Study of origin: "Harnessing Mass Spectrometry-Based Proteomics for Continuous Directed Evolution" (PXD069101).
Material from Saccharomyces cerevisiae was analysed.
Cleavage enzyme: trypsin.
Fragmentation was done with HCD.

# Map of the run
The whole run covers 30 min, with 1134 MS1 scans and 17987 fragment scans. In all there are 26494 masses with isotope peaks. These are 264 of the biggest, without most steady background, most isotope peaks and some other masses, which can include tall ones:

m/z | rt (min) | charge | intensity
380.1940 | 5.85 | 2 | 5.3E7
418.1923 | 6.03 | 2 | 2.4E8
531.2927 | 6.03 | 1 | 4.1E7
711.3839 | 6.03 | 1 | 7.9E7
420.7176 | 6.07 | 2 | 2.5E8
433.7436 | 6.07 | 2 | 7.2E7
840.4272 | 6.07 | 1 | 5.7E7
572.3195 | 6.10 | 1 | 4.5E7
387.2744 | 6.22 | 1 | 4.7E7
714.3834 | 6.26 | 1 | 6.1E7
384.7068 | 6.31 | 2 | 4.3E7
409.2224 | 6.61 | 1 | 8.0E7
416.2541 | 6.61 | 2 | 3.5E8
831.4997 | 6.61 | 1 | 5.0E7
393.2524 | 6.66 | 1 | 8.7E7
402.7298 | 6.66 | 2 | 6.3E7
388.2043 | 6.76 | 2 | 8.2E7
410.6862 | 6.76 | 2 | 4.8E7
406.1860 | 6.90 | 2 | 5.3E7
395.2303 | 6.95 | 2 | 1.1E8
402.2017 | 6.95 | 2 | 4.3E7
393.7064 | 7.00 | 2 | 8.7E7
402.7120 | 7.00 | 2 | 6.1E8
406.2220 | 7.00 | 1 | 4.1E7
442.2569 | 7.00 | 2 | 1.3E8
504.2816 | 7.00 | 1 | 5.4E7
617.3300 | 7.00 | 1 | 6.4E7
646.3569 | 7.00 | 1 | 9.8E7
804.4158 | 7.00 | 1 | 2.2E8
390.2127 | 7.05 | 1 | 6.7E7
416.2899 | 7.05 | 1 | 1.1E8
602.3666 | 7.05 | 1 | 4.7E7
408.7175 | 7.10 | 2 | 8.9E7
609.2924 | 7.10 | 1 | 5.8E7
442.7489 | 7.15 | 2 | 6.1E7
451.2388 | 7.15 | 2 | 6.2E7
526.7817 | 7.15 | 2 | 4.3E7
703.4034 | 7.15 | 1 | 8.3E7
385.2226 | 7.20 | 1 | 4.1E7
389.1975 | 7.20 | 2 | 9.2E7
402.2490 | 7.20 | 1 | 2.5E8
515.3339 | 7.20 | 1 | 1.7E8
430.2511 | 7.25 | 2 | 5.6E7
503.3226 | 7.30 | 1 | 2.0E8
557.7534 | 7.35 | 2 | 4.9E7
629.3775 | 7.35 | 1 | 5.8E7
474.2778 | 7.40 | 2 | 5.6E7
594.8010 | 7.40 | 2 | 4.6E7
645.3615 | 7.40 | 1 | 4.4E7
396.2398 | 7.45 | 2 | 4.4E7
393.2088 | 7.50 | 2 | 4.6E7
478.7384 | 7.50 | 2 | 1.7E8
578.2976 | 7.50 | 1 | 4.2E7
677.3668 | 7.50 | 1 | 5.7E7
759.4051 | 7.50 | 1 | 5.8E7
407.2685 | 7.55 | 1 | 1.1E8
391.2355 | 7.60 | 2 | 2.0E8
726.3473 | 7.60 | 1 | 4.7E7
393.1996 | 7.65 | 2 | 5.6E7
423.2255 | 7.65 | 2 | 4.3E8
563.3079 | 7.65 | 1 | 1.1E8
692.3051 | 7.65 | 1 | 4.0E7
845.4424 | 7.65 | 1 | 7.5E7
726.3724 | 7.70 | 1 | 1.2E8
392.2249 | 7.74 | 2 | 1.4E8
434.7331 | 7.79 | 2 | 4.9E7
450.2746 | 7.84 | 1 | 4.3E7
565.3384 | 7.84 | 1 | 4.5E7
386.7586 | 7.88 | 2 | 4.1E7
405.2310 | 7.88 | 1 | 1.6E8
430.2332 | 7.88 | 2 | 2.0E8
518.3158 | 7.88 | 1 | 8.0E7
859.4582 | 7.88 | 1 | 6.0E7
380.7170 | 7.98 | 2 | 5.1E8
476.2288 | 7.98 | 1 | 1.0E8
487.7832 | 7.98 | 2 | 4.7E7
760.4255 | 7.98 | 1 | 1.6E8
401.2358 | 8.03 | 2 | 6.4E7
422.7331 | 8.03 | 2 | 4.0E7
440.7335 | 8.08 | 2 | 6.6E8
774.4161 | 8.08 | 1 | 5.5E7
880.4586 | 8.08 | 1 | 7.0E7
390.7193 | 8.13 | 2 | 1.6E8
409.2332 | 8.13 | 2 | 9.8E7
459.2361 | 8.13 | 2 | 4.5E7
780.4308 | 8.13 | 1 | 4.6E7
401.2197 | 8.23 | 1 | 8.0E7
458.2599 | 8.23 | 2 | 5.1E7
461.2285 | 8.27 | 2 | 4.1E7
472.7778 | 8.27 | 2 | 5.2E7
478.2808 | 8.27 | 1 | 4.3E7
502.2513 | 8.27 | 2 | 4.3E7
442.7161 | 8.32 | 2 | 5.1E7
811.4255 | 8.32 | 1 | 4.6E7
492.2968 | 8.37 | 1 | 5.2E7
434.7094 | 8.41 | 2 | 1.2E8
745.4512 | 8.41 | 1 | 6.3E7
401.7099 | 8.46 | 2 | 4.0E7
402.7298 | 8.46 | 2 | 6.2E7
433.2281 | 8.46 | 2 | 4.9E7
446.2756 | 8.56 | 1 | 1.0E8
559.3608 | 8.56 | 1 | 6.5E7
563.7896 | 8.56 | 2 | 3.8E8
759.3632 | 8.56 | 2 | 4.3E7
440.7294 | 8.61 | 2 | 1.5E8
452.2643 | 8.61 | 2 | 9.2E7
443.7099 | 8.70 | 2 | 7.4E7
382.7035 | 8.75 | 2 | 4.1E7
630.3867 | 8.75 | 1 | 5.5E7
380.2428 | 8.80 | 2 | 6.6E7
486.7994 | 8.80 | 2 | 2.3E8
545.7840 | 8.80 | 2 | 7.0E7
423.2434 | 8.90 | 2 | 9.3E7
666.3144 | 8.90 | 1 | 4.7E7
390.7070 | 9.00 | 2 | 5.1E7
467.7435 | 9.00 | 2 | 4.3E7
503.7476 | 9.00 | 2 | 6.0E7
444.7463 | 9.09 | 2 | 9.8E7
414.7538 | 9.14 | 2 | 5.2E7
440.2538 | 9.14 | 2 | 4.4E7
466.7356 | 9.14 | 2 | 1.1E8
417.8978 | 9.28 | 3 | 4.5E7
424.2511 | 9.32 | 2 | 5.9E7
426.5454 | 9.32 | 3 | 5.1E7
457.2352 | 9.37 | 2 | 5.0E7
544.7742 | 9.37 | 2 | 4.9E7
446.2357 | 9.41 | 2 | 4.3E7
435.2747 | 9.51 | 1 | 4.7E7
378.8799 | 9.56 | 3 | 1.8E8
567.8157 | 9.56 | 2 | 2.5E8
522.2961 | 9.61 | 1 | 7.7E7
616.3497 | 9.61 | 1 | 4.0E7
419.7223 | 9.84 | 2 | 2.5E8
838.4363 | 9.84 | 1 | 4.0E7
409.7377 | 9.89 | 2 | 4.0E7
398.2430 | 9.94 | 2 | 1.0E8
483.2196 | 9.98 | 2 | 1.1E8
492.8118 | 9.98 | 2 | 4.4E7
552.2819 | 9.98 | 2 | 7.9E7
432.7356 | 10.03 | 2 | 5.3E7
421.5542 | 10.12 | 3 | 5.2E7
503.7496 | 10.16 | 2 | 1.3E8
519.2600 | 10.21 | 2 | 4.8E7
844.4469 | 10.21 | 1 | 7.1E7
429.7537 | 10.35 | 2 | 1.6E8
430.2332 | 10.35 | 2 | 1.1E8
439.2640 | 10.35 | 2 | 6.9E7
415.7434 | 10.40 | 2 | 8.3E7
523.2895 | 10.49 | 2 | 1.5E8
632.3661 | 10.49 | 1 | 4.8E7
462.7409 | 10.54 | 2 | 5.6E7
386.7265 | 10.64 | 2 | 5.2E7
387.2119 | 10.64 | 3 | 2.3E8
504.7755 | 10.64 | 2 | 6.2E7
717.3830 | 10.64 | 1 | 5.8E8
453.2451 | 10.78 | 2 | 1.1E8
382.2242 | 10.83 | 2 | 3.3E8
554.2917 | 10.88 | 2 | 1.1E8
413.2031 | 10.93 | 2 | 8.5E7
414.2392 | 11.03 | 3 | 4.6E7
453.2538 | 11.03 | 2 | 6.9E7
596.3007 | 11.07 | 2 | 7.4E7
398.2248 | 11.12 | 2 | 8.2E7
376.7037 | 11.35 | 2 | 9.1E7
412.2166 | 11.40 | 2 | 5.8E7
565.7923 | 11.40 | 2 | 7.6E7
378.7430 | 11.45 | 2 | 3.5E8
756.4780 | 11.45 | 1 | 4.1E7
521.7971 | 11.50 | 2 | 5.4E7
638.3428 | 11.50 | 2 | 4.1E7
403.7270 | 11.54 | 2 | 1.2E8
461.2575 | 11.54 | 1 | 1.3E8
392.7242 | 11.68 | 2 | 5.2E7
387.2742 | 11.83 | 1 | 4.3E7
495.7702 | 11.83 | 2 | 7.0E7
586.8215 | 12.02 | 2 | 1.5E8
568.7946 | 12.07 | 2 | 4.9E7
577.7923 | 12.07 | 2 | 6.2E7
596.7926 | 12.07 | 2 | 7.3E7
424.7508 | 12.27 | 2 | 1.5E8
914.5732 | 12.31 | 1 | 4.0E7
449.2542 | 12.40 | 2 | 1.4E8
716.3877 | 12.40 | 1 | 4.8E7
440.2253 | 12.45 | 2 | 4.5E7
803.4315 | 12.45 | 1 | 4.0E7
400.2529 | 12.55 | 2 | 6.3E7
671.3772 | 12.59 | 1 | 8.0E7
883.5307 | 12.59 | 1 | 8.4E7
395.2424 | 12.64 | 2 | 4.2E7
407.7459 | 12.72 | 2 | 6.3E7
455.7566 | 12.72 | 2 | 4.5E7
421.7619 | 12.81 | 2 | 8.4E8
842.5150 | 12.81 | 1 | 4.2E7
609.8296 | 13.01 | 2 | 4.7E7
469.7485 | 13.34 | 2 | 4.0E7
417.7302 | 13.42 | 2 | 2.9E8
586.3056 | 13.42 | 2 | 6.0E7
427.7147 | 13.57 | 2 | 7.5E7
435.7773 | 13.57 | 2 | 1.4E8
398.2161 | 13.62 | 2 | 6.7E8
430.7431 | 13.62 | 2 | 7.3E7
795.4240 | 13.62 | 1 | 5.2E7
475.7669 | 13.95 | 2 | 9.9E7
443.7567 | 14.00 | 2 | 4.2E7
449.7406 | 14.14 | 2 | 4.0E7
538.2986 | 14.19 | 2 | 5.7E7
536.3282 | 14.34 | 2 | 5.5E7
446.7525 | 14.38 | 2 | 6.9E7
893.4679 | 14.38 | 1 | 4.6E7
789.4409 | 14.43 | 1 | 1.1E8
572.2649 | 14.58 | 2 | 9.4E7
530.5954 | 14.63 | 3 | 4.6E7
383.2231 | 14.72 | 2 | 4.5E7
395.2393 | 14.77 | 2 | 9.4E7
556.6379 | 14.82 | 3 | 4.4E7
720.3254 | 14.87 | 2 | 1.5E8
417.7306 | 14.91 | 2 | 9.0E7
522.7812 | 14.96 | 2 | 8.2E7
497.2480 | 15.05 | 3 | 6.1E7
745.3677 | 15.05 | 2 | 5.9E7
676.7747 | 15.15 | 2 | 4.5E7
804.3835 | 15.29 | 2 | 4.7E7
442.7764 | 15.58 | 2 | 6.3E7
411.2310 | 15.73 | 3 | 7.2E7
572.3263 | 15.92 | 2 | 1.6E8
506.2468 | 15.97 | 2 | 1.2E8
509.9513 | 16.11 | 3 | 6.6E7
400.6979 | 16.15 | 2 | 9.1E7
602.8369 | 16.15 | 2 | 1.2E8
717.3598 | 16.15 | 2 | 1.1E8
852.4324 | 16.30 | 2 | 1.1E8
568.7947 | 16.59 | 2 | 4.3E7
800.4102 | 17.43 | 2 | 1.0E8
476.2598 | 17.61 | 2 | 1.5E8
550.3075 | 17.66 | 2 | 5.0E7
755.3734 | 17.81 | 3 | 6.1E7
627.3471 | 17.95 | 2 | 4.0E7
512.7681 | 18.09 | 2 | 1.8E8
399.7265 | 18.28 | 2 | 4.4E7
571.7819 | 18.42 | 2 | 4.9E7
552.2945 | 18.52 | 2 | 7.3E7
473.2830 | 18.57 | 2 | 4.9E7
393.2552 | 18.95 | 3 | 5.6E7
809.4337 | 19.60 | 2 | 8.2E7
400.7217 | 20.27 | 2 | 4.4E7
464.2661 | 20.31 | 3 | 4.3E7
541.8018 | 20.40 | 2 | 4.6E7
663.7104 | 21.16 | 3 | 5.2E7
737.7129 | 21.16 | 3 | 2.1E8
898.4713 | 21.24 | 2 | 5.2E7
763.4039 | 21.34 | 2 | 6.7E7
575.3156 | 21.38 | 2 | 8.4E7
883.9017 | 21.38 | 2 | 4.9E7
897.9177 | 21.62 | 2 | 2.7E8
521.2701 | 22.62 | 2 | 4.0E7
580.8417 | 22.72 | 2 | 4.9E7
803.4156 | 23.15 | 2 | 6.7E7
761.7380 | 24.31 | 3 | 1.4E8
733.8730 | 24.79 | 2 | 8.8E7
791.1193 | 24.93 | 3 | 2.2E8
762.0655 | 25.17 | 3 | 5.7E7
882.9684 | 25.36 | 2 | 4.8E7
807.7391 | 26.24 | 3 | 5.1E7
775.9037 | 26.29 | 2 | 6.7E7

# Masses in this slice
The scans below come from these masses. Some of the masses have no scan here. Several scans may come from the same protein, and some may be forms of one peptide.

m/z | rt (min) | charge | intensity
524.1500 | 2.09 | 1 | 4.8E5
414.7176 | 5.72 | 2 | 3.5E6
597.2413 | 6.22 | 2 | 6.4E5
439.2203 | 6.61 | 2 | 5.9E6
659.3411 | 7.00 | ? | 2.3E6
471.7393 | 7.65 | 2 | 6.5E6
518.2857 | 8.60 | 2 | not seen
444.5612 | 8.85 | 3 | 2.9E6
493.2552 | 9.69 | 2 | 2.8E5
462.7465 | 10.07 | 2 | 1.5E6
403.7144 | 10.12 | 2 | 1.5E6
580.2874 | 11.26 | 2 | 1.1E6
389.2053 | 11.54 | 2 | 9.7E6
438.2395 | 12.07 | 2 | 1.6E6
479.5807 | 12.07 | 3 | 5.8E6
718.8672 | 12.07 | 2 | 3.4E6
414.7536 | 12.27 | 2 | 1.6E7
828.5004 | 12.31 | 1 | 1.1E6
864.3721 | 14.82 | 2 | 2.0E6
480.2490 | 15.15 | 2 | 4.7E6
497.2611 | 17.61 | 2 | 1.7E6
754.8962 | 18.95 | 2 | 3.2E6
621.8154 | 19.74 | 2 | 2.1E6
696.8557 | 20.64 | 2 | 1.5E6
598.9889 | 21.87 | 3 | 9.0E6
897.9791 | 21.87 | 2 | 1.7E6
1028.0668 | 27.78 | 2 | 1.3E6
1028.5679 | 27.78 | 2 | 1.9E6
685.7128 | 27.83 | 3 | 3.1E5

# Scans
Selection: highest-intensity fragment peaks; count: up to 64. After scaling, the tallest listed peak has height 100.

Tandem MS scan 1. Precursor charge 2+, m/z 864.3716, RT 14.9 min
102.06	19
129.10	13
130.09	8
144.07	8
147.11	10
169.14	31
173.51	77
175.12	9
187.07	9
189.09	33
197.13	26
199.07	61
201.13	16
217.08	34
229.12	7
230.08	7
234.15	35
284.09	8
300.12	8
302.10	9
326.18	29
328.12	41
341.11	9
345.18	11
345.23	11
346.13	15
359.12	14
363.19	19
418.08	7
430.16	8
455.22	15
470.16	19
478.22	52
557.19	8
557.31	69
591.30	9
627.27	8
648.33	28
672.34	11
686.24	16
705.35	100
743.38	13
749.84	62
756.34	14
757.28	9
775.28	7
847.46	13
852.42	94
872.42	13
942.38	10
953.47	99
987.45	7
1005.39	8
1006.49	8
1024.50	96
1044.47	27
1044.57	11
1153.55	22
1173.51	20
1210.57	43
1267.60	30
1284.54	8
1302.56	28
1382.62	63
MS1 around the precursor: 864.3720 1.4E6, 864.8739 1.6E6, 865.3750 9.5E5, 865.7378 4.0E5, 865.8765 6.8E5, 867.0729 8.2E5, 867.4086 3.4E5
Top candidate: DTEN(deam)GGEATFGGIDESK
Assignment confidence: 0.99
Next best: none found
Annotation: y1 at 147.11, y2 at 234.15, y3 at 363.19, y4 at 478.22, y5 at 591.30, y6 at 648.33, y7 at 705.35, y8 at 852.42, y9 at 953.47, y10 at 1024.50, y11 at 1153.55, y12 at 1210.57, y13 at 1267.60, y14 at 1382.62, y15(2+) at 756.34, b2 at 217.08, b3 at 346.13, b8 at 775.28, y1-H2O at 129.10, y1-NH3 at 130.09, y3-H2O at 345.18, y10-H2O at 1006.49, b2-H2O at 199.07, b3-H2O at 328.12, b6-H2O at 557.19, b7-H2O at 686.24, b8-H2O at 757.28, b10-H2O at 1005.39, a2 at 189.09, internal GE at 187.07, internal ID-CO at 201.13, internal ID at 229.12, internal N(deam)GG at 230.08, internal EN(deam)G-H2O at 284.09, internal EN(deam)G at 302.10, internal EN(deam)GG at 359.12, imm E at 102.06

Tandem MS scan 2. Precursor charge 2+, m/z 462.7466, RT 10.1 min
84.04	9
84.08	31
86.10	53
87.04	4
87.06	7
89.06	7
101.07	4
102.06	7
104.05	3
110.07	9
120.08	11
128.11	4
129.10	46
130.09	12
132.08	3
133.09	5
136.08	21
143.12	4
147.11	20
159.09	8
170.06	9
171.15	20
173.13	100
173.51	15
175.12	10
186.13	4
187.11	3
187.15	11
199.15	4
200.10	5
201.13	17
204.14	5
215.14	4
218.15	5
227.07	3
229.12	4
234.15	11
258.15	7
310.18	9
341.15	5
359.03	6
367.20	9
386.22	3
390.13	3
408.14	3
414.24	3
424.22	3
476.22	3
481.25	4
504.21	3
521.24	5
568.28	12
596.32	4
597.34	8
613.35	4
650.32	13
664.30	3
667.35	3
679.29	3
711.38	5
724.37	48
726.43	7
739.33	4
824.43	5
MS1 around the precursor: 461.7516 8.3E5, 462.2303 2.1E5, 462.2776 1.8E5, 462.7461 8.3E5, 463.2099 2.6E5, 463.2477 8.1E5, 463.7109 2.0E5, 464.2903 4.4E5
Top candidate: SIGVSNYGK
Assignment confidence: 0.99
Next best: none found
Annotation: y1 at 147.11, y2 at 204.14, y3 at 367.20, y4 at 481.25, y5 at 568.28, y6 at 667.35, y7 at 724.37, b2 at 201.13, b3 at 258.15, y1-H2O at 129.10, y1-NH3 at 130.09, y2-H2O at 186.13, y2-NH3 at 187.11, y6-NH3 at 650.32, a2 at 173.13, imm K-NH3 at 84.08, imm L/I at 86.10, imm N at 87.06, imm Y at 136.08

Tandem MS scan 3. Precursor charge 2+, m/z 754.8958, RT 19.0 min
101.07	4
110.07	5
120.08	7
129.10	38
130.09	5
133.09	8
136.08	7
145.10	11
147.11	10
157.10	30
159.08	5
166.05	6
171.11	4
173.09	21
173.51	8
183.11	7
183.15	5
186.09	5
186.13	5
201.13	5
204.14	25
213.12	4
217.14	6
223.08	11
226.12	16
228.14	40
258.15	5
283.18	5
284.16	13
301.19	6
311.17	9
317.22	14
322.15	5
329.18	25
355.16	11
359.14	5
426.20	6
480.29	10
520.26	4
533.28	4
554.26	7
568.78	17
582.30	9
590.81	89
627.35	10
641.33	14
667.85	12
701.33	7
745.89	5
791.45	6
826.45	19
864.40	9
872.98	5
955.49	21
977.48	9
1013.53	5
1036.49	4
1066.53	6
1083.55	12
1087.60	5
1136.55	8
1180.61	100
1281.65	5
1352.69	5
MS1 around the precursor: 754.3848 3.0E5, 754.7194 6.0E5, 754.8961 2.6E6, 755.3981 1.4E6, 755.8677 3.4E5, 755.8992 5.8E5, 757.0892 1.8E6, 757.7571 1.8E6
Top candidate: GVATPQEAQFYLGK
Assignment confidence: 0.99
Next best: none found
Annotation: y1 at 147.11, y2 at 204.14, y3 at 317.22, y4 at 480.29, y5 at 627.35, y7 at 826.45, y8 at 955.49, y9 at 1083.55, y10 at 1180.61, y10(2+) at 590.81, y11 at 1281.65, y11(2+) at 641.33, y12 at 1352.69, b2 at 157.10, b3 at 228.14, b4 at 329.18, y1-NH3 at 130.09, y2-H2O at 186.13, y9-NH3 at 1066.53, y9-H2O(2+) at 533.28, y10-NH3(2+) at 582.30, y12-H2O(2+) at 667.85, b4-H2O at 311.17, a2 at 129.10, a4 at 301.19, precursor-H2O(2+) at 745.89, internal AT-CO at 145.10, internal VA at 171.11, internal AT at 173.09, internal PQ at 226.12, internal PQE at 355.16, internal PQEA at 426.20, internal PQEAQ at 554.26, internal PQEAQF at 701.33, imm Q at 101.07, imm F at 120.08, imm Y at 136.08

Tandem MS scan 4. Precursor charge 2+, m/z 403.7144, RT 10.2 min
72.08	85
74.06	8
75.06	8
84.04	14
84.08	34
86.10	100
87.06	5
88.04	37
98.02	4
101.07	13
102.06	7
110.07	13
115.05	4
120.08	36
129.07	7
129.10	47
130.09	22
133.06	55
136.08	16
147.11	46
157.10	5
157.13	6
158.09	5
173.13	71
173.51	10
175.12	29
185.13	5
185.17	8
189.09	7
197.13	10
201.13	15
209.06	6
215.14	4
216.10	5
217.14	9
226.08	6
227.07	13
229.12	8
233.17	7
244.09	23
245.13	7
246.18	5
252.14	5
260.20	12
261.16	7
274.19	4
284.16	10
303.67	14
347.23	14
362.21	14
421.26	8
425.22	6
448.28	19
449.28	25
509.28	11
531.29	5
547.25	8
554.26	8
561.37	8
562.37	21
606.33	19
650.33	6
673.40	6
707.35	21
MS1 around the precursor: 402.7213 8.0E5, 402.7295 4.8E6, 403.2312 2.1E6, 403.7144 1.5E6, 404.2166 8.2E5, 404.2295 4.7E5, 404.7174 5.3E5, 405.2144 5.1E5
Top candidate: VGNDFVR
Assignment confidence: 0.95
Next best: none found
Annotation: y1 at 175.12, y2 at 274.19, y3 at 421.26, y5 at 650.33, y6 at 707.35, b2 at 157.10, y1-NH3 at 158.09, a2 at 129.10, imm V at 72.08, imm N at 87.06, imm D at 88.04, imm F at 120.08

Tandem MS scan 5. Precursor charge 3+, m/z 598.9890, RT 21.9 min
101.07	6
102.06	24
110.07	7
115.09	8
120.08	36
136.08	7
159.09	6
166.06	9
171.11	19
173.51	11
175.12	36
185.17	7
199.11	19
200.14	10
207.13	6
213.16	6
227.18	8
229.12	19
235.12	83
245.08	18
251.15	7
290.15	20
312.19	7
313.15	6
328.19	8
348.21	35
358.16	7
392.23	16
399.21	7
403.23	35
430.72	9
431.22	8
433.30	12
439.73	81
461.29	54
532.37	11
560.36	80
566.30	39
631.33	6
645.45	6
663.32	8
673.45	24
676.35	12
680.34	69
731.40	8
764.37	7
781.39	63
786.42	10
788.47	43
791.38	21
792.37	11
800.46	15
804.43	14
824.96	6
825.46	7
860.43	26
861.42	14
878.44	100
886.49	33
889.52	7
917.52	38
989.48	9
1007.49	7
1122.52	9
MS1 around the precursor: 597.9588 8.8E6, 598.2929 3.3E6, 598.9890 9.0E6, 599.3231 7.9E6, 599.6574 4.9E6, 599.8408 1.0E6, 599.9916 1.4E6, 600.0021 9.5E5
Top candidate: PHLIVLDEPTNYLDR
Assignment confidence: 0.90
Next best: PHLLVLDEPTNYLDR - 0.10
Annotation (best match): y1 at 175.12, y2 at 290.15, y3 at 403.23, y4 at 566.30, y5 at 680.34, y6 at 781.39, y7 at 878.44, y7(2+) at 439.73, y8 at 1007.49, y9 at 1122.52, b2 at 235.12, b3 at 348.21, b4 at 461.29, b5 at 560.36, b6 at 673.45, b7 at 788.47, b8 at 917.52, y5-NH3 at 663.32, y6-NH3 at 764.37, y7-H2O at 860.43, y7-NH3 at 861.42, y7-H2O(2+) at 430.72, y7-NH3(2+) at 431.22, y8-H2O at 989.48, a2 at 207.13, a4 at 433.30, a5 at 532.37, a6 at 645.45, a8 at 889.52, internal PT-CO at 171.11, internal IV-CO at 185.17, internal PT at 199.11, internal IV at 213.16, internal LI at 227.18, internal LD at 229.12, internal DE at 245.08, internal HL at 251.15, internal PTN at 313.15, internal VLD at 328.19, internal LDE at 358.16, imm E at 102.06, imm H at 110.07, imm Y at 136.08

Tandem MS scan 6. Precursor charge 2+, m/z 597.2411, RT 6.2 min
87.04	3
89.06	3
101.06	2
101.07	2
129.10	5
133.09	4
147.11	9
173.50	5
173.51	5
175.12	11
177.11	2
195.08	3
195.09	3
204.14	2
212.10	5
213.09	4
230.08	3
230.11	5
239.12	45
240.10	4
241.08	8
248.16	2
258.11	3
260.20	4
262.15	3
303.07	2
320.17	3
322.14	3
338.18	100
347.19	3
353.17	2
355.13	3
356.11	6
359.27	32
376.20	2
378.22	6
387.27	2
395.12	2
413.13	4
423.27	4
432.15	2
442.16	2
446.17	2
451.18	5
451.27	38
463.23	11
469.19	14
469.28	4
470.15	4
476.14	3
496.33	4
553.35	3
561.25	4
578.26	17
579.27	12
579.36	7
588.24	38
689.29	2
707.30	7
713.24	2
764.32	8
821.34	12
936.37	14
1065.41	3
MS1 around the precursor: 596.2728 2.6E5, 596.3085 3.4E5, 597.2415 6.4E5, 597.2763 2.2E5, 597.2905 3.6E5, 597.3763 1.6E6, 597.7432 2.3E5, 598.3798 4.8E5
Top candidate: QEDGGEDSNSR
Assignment confidence: 0.99
Next best: none found
Annotation: y1 at 175.12, y2 at 262.15, y3 at 376.20, y4 at 463.23, y5 at 578.26, y6 at 707.30, y7 at 764.32, y8 at 821.34, y9 at 936.37, y10 at 1065.41, b2 at 258.11, y6-H2O at 689.29, b2-H2O at 240.10, b2-NH3 at 241.08, b3-H2O at 355.13, b3-NH3 at 356.11, b4-NH3 at 413.13, b5-NH3 at 470.15, b7-H2O at 713.24, a1 at 101.07, a2 at 230.11, precursor-H2O(2+) at 588.24, internal DGG at 230.08

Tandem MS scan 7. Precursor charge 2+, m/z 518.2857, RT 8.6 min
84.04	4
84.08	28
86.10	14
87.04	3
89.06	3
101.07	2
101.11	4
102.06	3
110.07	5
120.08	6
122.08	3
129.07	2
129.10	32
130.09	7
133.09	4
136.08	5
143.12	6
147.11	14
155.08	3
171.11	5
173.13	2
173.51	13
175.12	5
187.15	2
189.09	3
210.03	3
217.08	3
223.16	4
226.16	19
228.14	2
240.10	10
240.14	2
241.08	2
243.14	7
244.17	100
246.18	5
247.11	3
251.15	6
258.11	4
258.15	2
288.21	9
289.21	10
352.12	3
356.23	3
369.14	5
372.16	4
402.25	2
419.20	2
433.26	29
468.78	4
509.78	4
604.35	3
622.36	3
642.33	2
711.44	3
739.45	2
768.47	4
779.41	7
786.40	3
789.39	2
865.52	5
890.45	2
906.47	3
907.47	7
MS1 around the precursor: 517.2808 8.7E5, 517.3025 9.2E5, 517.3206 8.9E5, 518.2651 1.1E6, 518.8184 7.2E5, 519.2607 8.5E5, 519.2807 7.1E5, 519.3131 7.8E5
Top candidate: KQYVDNIR
Assignment confidence: 0.90
Next best: none found
Annotation: y1 at 175.12, y2 at 288.21, y3 at 402.25, y6 at 779.41, y7 at 907.47, y7-NH3 at 890.45, b2-NH3 at 240.14, a1 at 101.11, precursor-NH3(2+) at 509.78, imm Q-NH3 at 84.04, imm K-NH3 at 84.08, imm L/I at 86.10, imm Q at 101.07, imm Y at 136.08

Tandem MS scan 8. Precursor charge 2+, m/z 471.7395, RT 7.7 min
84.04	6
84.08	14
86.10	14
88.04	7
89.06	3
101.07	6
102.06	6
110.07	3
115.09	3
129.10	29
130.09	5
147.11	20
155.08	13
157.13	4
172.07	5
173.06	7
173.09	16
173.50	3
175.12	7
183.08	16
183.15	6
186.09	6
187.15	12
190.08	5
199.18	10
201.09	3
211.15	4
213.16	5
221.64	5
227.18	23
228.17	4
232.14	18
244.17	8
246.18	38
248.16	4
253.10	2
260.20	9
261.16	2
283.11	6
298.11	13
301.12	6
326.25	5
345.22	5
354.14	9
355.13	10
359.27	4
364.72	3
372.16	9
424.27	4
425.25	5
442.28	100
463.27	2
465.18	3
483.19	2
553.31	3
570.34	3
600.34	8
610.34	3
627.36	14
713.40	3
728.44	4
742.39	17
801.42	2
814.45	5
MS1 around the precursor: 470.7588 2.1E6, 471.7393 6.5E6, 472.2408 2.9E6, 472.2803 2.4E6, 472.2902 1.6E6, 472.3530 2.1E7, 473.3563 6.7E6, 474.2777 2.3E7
Top candidate: EADGQPIGR
Assignment confidence: 0.99
Next best: none found
Annotation: y1 at 175.12, y2 at 232.14, y4 at 442.28, y4(2+) at 221.64, y5 at 570.34, y6 at 627.36, y7 at 742.39, b2 at 201.09, y4-H2O at 424.27, y4-NH3 at 425.25, y5-NH3 at 553.31, y6-NH3 at 610.34, b2-H2O at 183.08, b3-H2O at 298.11, b4-H2O at 355.13, b5-H2O at 483.19, a1 at 102.06, a2 at 173.09, internal DG at 173.06, internal PI-CO at 183.15, internal GQ at 186.09, internal PI at 211.15, internal DGQ at 301.12, internal ADGQ at 372.16, imm E-H2O at 84.04, imm L/I at 86.10, imm D at 88.04, imm Q at 101.07

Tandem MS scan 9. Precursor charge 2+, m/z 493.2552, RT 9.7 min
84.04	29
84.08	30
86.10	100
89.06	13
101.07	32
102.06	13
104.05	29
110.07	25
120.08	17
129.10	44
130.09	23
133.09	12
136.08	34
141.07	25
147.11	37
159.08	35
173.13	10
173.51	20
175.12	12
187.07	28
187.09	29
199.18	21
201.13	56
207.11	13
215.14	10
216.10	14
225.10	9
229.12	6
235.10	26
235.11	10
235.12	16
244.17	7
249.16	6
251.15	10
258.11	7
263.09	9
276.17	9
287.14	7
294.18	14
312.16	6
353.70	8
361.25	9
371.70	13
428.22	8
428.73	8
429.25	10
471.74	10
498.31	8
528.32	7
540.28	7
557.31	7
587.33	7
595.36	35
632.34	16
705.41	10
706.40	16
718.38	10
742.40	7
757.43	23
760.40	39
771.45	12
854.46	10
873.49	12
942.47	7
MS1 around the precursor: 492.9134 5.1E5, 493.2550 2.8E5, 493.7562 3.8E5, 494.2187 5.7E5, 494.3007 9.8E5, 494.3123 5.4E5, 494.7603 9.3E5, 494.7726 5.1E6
Top candidate: MMQPHLTK
Assignment confidence: 0.99
Next best: none found
Annotation: y1 at 147.11, y3 at 361.25, y4 at 498.31, y5 at 595.36, y7 at 854.46, b2 at 263.09, y1-H2O at 129.10, y1-NH3 at 130.09, y6-H2O at 705.41, y6-NH3 at 706.40, y6-NH3(2+) at 353.70, a2 at 235.10, imm Q-NH3 at 84.04, imm K-NH3 at 84.08, imm L/I at 86.10, imm Q at 101.07, imm M at 104.05, imm H at 110.07

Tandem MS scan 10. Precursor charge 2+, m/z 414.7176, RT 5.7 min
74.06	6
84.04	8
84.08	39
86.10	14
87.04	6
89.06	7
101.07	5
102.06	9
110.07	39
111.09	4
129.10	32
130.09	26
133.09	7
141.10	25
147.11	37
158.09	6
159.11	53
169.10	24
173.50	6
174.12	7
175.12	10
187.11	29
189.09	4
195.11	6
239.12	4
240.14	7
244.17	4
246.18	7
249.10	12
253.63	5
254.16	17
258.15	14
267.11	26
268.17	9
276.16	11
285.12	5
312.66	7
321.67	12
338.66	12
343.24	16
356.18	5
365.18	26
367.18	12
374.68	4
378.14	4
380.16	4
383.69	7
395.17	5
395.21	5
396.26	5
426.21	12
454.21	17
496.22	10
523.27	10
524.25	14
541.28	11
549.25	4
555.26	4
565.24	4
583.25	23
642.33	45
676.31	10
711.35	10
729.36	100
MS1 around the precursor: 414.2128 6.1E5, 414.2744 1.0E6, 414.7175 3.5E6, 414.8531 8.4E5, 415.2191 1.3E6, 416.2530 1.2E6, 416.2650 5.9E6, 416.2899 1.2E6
Top candidate: VSTQHEK
Assignment confidence: 0.95
Next best: none found
Annotation: y1 at 147.11, y2 at 276.16, y4 at 541.28, y5 at 642.33, y5(2+) at 321.67, y6 at 729.36, y6(2+) at 365.18, b2 at 187.11, y1-H2O at 129.10, y1-NH3 at 130.09, y2-H2O at 258.15, y3-H2O at 395.21, y4-H2O at 523.27, y4-NH3 at 524.25, y5-H2O(2+) at 312.66, y6-H2O at 711.35, y6-H2O(2+) at 356.18, b2-H2O at 169.10, a2 at 159.11, internal ST at 189.09, internal HE-CO at 239.12, internal HE-H2O at 249.10, internal HE at 267.11, internal TQH at 367.18, internal QHE at 395.17, internal STQH at 454.21, internal TQHE at 496.22, imm T at 74.06, imm E-H2O at 84.04, imm K-NH3 at 84.08, imm Q at 101.07, imm E at 102.06, imm H at 110.07

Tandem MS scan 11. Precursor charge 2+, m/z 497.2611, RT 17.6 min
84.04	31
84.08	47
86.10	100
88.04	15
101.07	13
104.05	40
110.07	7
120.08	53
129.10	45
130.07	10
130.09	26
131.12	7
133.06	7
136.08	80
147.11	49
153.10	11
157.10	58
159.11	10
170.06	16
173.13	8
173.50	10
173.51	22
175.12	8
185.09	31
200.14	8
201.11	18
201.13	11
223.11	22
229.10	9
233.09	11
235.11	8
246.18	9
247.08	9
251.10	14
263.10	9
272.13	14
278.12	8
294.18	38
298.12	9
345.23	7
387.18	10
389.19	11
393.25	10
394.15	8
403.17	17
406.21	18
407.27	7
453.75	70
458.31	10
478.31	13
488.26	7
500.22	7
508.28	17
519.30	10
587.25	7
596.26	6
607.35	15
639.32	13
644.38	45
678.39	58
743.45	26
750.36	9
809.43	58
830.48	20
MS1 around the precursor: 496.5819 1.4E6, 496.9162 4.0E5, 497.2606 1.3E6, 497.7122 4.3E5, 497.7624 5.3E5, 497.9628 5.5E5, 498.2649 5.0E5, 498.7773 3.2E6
Top candidate: SPMAEAIFK
Assignment confidence: 0.99
Next best: none found
Annotation: y1 at 147.11, y2 at 294.18, y3 at 407.27, y4 at 478.31, y5 at 607.35, y6 at 678.39, y7 at 809.43, y8(2+) at 453.75, b2 at 185.09, b6 at 587.25, y1-H2O at 129.10, y1-NH3 at 130.09, b3-H2O at 298.12, a2 at 157.10, precursor-H2O(2+) at 488.26, internal PM-CO at 201.11, internal PM at 229.10, internal AEA at 272.13, internal MAEA at 403.17, internal PMAEA at 500.22, imm E-H2O at 84.04, imm K-NH3 at 84.08, imm L/I at 86.10, imm M at 104.05, imm F at 120.08

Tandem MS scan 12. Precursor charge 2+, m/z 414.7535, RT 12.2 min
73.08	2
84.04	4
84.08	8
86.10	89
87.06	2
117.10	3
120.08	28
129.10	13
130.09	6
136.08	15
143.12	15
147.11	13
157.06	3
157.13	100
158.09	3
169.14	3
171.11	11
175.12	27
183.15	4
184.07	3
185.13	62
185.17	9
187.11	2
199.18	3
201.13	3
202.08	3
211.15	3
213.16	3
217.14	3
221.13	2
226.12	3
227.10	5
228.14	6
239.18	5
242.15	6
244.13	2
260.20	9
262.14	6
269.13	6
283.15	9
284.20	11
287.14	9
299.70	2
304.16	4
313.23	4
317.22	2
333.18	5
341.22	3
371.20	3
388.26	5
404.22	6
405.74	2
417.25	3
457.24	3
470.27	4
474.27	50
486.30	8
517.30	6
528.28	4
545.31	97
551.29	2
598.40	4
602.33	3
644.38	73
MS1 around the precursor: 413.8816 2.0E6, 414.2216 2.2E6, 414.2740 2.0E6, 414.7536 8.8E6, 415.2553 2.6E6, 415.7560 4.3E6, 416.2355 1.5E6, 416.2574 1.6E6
Top candidate: ALVAGIER
Assignment confidence: 0.99
Next best: none found
Annotation: y1 at 175.12, y2 at 304.16, y3 at 417.25, y4 at 474.27, y5 at 545.31, y6 at 644.38, b2 at 185.13, b3 at 284.20, y1-NH3 at 158.09, y2-NH3 at 287.14, y4-NH3 at 457.24, y5-NH3 at 528.28, a2 at 157.13, internal VA-CO at 143.12, internal VA at 171.11, internal LV-CO at 185.17, internal LV at 213.16, internal VAG at 228.14, internal AGI at 242.15, internal LVAG at 341.22, internal AGIE at 371.20, imm E-H2O at 84.04, imm L/I at 86.10

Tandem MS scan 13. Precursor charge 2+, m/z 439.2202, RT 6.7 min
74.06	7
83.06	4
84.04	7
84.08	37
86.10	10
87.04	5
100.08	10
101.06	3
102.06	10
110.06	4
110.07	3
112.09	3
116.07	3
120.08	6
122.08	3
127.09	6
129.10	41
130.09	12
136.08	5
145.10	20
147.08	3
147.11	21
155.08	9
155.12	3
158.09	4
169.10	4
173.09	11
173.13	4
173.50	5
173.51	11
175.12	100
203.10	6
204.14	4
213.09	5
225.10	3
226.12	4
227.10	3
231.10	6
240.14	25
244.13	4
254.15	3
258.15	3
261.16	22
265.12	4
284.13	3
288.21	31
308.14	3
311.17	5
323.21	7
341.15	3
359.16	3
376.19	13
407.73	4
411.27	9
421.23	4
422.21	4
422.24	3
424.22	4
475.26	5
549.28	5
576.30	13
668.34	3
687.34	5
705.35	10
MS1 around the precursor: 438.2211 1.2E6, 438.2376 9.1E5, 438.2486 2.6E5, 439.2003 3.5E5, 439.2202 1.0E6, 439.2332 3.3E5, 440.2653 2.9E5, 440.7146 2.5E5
Top candidate: ATETVDNK
Assignment confidence: 0.99
Next best: none found
Annotation: y1 at 147.11, y2 at 261.16, y3 at 376.19, y4 at 475.26, y5 at 576.30, y6 at 705.35, b2 at 173.09, y1-H2O at 129.10, y1-NH3 at 130.09, y2-NH3 at 244.13, y3-NH3 at 359.16, y6-H2O at 687.34, b2-H2O at 155.08, b3-H2O at 284.13, a2 at 145.10, imm T at 74.06, imm E-H2O at 84.04, imm K-NH3 at 84.08, imm E at 102.06

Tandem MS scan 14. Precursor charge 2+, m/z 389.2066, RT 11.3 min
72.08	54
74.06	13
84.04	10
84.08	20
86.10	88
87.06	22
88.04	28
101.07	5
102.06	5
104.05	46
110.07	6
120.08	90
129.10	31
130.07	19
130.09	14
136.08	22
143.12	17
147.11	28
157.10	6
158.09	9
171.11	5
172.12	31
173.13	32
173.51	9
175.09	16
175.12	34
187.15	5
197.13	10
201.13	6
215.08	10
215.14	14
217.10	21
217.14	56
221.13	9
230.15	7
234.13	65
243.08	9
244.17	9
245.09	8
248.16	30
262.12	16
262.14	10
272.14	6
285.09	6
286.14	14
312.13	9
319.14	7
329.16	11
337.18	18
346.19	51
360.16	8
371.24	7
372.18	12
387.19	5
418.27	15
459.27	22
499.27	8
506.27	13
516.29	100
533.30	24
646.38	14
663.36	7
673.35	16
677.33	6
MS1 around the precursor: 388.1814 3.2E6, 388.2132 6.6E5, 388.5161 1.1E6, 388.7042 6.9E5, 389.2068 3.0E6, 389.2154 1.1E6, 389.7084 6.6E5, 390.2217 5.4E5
Top candidate: NFGIGNR
Assignment confidence: 0.99
Next best: none found
Annotation: y1 at 175.12, y3 at 346.19, y4 at 459.27, y5 at 516.29, y6 at 663.36, b2 at 262.12, b3 at 319.14, y1-NH3 at 158.09, y2-NH3 at 272.14, y3-NH3 at 329.16, y5-NH3 at 499.27, b2-NH3 at 245.09, a1 at 87.06, a2 at 234.13, internal GI-CO at 143.12, internal GI at 171.11, imm L/I at 86.10, imm F at 120.08
Another precursor seems to contribute: MIDGLTK [z=2] - y1 at 147.11, y2 at 248.16, b3 at 360.16, y4 at 418.27, y5 at 533.30, y6 at 646.38

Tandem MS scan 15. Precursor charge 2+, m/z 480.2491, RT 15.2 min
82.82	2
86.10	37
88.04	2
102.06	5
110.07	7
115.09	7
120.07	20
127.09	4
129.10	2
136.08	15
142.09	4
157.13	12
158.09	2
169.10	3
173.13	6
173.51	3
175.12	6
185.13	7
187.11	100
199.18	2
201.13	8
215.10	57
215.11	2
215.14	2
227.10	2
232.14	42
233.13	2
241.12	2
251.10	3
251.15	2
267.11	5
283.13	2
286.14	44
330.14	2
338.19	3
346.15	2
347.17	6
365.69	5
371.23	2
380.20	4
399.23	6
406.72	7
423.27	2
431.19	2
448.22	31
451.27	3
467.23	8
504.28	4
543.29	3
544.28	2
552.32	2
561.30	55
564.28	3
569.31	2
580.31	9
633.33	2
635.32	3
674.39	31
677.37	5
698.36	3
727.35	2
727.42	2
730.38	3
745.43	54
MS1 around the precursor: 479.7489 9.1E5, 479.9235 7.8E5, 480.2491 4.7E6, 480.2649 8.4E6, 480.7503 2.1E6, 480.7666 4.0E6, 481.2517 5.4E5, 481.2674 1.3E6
Top candidate: LSLHEPYT
Assignment confidence: 0.65
Next best: none found
Annotation: y1 at 120.07, y2 at 283.13, b2 at 201.13, b4 at 451.27, b5 at 580.31, b6 at 677.37, y1-H2O at 102.06, a2 at 173.13, a4 at 423.27, a5 at 552.32, imm L/I at 86.10, imm H at 110.07, imm Y at 136.08

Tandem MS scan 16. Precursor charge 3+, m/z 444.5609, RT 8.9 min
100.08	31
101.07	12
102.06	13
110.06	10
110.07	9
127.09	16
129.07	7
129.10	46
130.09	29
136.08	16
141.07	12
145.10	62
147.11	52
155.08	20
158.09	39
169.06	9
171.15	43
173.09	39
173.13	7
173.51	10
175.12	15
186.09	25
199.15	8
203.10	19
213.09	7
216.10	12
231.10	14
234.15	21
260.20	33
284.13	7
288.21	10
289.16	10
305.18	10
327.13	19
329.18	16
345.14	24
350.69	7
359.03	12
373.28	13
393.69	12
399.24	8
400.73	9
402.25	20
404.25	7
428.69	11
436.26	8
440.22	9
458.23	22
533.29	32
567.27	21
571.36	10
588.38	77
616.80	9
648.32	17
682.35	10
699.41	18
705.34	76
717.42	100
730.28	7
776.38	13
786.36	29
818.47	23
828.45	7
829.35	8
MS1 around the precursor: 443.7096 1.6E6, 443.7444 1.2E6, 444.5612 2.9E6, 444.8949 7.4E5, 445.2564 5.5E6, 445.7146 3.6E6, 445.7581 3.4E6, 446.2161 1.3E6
Top candidate: VVGQEHYDVASK
Assignment confidence: 0.99
Next best: none found
Annotation: y1 at 147.11, y2 at 234.15, y3 at 305.18, y4 at 404.25, y6 at 682.35, y10(2+) at 567.27, y11(2+) at 616.80, b2 at 199.15, y1-H2O at 129.10, y1-NH3 at 130.09, a2 at 171.15, imm Q at 101.07, imm E at 102.06, imm H at 110.07, imm Y at 136.08

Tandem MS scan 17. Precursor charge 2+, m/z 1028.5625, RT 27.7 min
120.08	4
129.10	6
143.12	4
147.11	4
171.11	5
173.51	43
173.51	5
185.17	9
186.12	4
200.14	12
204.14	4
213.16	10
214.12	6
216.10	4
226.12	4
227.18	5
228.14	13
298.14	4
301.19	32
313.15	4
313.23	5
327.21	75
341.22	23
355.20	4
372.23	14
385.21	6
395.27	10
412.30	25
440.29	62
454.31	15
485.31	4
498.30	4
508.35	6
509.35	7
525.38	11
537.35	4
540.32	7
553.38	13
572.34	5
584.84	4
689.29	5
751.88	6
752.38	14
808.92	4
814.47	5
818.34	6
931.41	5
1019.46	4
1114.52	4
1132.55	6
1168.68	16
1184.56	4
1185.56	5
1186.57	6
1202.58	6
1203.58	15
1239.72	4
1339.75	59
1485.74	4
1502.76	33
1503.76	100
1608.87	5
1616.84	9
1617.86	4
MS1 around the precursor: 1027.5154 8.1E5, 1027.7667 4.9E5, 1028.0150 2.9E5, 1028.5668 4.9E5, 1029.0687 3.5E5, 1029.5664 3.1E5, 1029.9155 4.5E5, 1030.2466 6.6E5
Top candidate: LVNLLPQSFN(deam)DELSLAPGK
Assignment confidence: 0.85
Next best: none found
Annotation: y1 at 147.11, y2 at 204.14, y3 at 301.19, y4 at 372.23, y5 at 485.31, y6 at 572.34, y8 at 814.47, y15 at 1616.84, y15(2+) at 808.92, b2 at 213.16, b3 at 327.21, b4 at 440.29, b5 at 553.38, y1-H2O at 129.10, y2-H2O at 186.12, y4-NH3 at 355.20, y14-H2O at 1485.74, a2 at 185.17, a4 at 412.30, a5 at 525.38, internal NL-CO at 200.14, internal VN at 214.12, internal QS at 216.10, internal PQ at 226.12, internal LL at 227.18, internal NL at 228.14, internal PQS at 313.15, internal NLL at 341.22, imm F at 120.08

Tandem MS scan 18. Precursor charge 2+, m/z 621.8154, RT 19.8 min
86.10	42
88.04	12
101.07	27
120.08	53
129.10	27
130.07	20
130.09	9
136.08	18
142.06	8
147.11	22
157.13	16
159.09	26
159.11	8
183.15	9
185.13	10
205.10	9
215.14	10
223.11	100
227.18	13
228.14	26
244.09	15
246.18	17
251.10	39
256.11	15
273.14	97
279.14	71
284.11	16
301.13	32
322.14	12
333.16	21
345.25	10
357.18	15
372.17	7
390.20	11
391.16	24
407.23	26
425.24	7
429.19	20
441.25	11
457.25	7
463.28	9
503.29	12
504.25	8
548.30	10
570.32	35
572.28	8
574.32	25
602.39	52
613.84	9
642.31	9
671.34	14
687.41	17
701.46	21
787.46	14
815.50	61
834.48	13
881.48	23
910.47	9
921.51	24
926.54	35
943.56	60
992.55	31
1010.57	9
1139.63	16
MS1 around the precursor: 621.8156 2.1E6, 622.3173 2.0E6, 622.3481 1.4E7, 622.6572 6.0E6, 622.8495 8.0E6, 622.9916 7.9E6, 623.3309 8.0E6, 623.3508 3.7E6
Top candidate: FGQFNEIKPY
Assignment confidence: 0.50
Next best: none found
Annotation: y2 at 279.14, y3 at 407.23, y7 at 910.47, b2 at 205.10, b3 at 333.16, y3-NH3 at 390.20, y4-NH3 at 503.29, imm L/I at 86.10, imm Q at 101.07, imm F at 120.08, imm Y at 136.08

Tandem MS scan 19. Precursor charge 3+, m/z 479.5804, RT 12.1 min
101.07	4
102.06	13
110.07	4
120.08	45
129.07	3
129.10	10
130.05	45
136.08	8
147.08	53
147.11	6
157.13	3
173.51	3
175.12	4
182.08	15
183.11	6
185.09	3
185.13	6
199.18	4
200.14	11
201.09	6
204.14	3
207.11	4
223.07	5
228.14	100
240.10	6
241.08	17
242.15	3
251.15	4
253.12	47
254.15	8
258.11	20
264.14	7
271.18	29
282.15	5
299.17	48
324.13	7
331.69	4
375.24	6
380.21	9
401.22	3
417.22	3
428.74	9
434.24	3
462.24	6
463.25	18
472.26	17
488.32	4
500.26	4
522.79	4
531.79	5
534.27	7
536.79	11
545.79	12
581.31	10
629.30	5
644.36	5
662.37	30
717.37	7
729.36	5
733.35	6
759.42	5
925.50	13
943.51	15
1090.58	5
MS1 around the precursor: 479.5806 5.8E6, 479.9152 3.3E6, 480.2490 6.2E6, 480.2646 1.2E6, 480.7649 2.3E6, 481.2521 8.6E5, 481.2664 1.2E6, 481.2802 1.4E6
Top candidate: KPIHADPPSFAEQ
Assignment confidence: 0.99
Next best: none found
Annotation: y1 at 147.08, b6 at 662.37, b6(2+) at 331.69, b7 at 759.42, b7(2+) at 380.21, b8(2+) at 428.74, b9 at 943.51, b9(2+) at 472.26, b10 at 1090.58, b10(2+) at 545.79, b11(2+) at 581.31, y1-H2O at 129.07, y1-NH3 at 130.05, y2-H2O at 258.11, b6-H2O at 644.36, b9-H2O at 925.50, b9-H2O(2+) at 463.25, b10-H2O(2+) at 536.79, internal PS at 185.09, internal AE at 201.09, internal IH at 251.15, internal PPS-H2O at 264.14, internal PPS at 282.15, internal HAD at 324.13, internal PPSFA at 500.26, internal PIHAD at 534.27, internal PPSFAE at 629.30, imm Q at 101.07, imm E at 102.06, imm H at 110.07, imm F at 120.08

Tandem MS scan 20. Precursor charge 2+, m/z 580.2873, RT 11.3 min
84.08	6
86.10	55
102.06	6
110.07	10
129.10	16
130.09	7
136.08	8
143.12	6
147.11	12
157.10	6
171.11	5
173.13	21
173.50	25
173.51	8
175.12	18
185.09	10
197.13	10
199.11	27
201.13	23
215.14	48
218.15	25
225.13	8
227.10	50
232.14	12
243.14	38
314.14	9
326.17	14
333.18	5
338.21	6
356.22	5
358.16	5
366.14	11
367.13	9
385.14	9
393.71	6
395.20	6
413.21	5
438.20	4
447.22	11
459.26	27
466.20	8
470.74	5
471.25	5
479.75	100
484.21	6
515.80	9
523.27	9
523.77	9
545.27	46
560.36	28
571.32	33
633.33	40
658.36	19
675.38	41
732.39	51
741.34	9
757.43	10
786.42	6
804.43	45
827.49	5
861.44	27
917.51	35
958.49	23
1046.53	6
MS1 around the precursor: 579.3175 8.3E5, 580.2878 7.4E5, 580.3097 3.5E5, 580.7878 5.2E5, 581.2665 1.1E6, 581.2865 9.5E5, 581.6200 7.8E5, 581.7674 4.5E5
Top candidate: EDGTVIPTDGR
Assignment confidence: 0.90
Next best: none found
Annotation: y1 at 175.12, y2 at 232.14, y5 at 545.27, y6 at 658.36, y7 at 757.43, b4-H2O at 385.14, b5-H2O at 484.21, a1 at 102.06, imm L/I at 86.10

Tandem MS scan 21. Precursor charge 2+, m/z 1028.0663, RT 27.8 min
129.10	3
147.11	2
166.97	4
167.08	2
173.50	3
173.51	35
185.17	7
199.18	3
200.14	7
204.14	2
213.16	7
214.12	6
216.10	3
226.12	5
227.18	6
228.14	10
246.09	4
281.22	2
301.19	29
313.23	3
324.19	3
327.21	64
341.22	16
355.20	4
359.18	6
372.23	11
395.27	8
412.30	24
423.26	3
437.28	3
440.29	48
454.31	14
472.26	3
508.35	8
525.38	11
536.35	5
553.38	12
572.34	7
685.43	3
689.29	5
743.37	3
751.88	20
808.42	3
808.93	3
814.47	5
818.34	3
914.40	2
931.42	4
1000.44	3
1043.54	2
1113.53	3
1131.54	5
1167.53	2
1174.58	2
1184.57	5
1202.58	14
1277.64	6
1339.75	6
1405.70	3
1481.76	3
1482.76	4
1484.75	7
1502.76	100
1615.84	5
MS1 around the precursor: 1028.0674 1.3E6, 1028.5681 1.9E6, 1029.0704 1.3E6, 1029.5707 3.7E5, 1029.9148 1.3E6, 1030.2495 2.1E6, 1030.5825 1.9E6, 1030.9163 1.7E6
Compared with scan 17, this peptide measures about 0.99 Da lighter. Recurring here: scan 17's b4, b5, y1, y2, y3, y4, y6 and y8. Moved by the same mass, divided by the ion's charge: scan 17's y15 to 1615.84, y15(2+) to 808.42.
Top candidate: LVNLLPQSFNDELSLAPGK
Assignment confidence: 0.99
Next best: none found
Annotation: y1 at 147.11, y2 at 204.14, y3 at 301.19, y4 at 372.23, y6 at 572.34, y7 at 685.43, y8 at 814.47, y10 at 1043.54, y12 at 1277.64, y13 at 1405.70, y14 at 1502.76, y14(2+) at 751.88, y15 at 1615.84, y15(2+) at 808.42, b2 at 213.16, b3 at 327.21, b4 at 440.29, b5 at 553.38, y1-H2O at 129.10, y4-NH3 at 355.20, y14-H2O at 1484.75, y14-NH3(2+) at 743.37, b4-NH3 at 423.26, b5-NH3 at 536.35, a2 at 185.17, a4 at 412.30, a5 at 525.38, internal LL-CO at 199.18, internal NL-CO at 200.14, internal VN at 214.12, internal QS at 216.10, internal PQ at 226.12, internal LL at 227.18, internal NL at 228.14, internal NLL at 341.22, internal PQSFND at 689.29, y15(2+) 13C at 808.93

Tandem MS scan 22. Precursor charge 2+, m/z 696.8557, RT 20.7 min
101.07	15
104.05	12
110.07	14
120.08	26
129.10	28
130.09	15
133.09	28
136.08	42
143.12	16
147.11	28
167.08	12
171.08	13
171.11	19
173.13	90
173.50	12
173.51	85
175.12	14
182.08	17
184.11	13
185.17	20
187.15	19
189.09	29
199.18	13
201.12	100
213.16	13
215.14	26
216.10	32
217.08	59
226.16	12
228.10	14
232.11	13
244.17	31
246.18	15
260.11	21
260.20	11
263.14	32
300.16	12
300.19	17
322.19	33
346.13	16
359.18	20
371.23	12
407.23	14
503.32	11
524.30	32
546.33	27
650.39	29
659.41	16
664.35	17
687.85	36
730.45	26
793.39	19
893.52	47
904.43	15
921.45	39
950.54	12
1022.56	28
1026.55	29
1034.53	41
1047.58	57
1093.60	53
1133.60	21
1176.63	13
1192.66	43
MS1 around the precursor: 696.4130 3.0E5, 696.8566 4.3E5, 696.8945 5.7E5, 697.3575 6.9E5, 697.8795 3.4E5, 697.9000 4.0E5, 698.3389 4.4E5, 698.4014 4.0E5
Top candidate: QMVIQEVQDFR
Assignment confidence: 0.99
Next best: none found
Annotation: y1 at 175.12, y2 at 322.19, y5 at 664.35, y6 at 793.39, y7 at 921.45, y8 at 1034.53, y9 at 1133.60, b2 at 260.11, b3 at 359.18, y7-NH3 at 904.43, a1 at 101.07, a2 at 232.11, precursor-H2O(2+) at 687.85, imm M at 104.05, imm F at 120.08

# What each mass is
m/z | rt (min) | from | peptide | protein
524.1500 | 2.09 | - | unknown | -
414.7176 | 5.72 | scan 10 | VSTQHEK | PMA1 (or a close relative)
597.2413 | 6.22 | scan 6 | QEDGGEDSNSR | HSP42
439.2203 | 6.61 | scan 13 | ATETVDNK | YEF3 (or a close relative)
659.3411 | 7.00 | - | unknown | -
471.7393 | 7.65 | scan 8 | EADGQPIGR | CPR1
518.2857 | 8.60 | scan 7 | KQYVDNIR | PDR12
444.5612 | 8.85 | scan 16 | VVGQEHYDVASK | ATP2
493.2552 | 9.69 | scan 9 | MMQPHLTK | TRX3
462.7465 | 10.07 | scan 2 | SIGVSNYGK | YJR096W
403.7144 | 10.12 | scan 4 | VGNDFVR | PDR12 (or a close relative)
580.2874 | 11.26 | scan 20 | EDGTVIPTDGR | PMA1
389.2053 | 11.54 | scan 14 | NFGIGNR | GOR1
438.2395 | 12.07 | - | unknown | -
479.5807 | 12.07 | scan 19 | KPIHADPPSFAEQ | ATP2
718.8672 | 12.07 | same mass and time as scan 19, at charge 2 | KPIHADPPSFAEQ | ATP2
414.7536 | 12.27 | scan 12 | ALVAGIER | RPL27A (or a close relative)
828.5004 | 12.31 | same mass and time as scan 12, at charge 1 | ALVAGIER | RPL27A (or a close relative)
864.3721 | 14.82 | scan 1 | DTEN(deam)GGEATFGGIDESK | PEP4
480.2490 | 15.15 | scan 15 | LSLHEPYT (uncertain) | PMA1 (or a close relative), if the peptide is right
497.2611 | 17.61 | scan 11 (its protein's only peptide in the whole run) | SPMAEAIFK | LTP1 (rests on one peptide)
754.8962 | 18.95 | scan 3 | GVATPQEAQFYLGK | RPL33B
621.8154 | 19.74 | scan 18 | FGQFNEIKPY (uncertain) | PRX1, if the peptide is right
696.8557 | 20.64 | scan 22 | QMVIQEVQDFR | SLT2
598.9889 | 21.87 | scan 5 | PHLIVLDEPTNYLDR | YEF3 (or a close relative)
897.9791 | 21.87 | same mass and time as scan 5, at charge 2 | PHLIVLDEPTNYLDR | YEF3 (or a close relative)
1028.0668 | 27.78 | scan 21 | LVNLLPQSFNDELSLAPGK | SSD1
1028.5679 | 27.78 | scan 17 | LVNLLPQSFN(deam)DELSLAPGK | SSD1
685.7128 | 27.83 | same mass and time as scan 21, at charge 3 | LVNLLPQSFNDELSLAPGK | SSD1

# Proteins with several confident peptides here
- Scans 4 and 7: 2 peptides of ATP-dependent permease PDR12 (PDR12, Q02785). These scans cover residues 264-271 and 288-294 of its 1511 residues. 1 of the peptides could also come from a close relative.
- Scans 5 and 13: 2 peptides of Elongation factor 3A (YEF3, P16521). These scans cover residues 197-204 and 915-929 of its 1044 residues. Each could also come from a close relative.
- Scans 10 and 20: 2 peptides of Plasma membrane ATPase 1 (PMA1, P05030). These scans cover residues 205-215 and 910-916 of its 918 residues. 1 of the peptides could also come from a close relative. Scan 15 may belong here too.
- Scans 16 and 19: 2 peptides of ATP synthase subunit beta, mitochondrial (ATP2, P00830). These scans cover residues 148-160 and 395-406 of its 511 residues.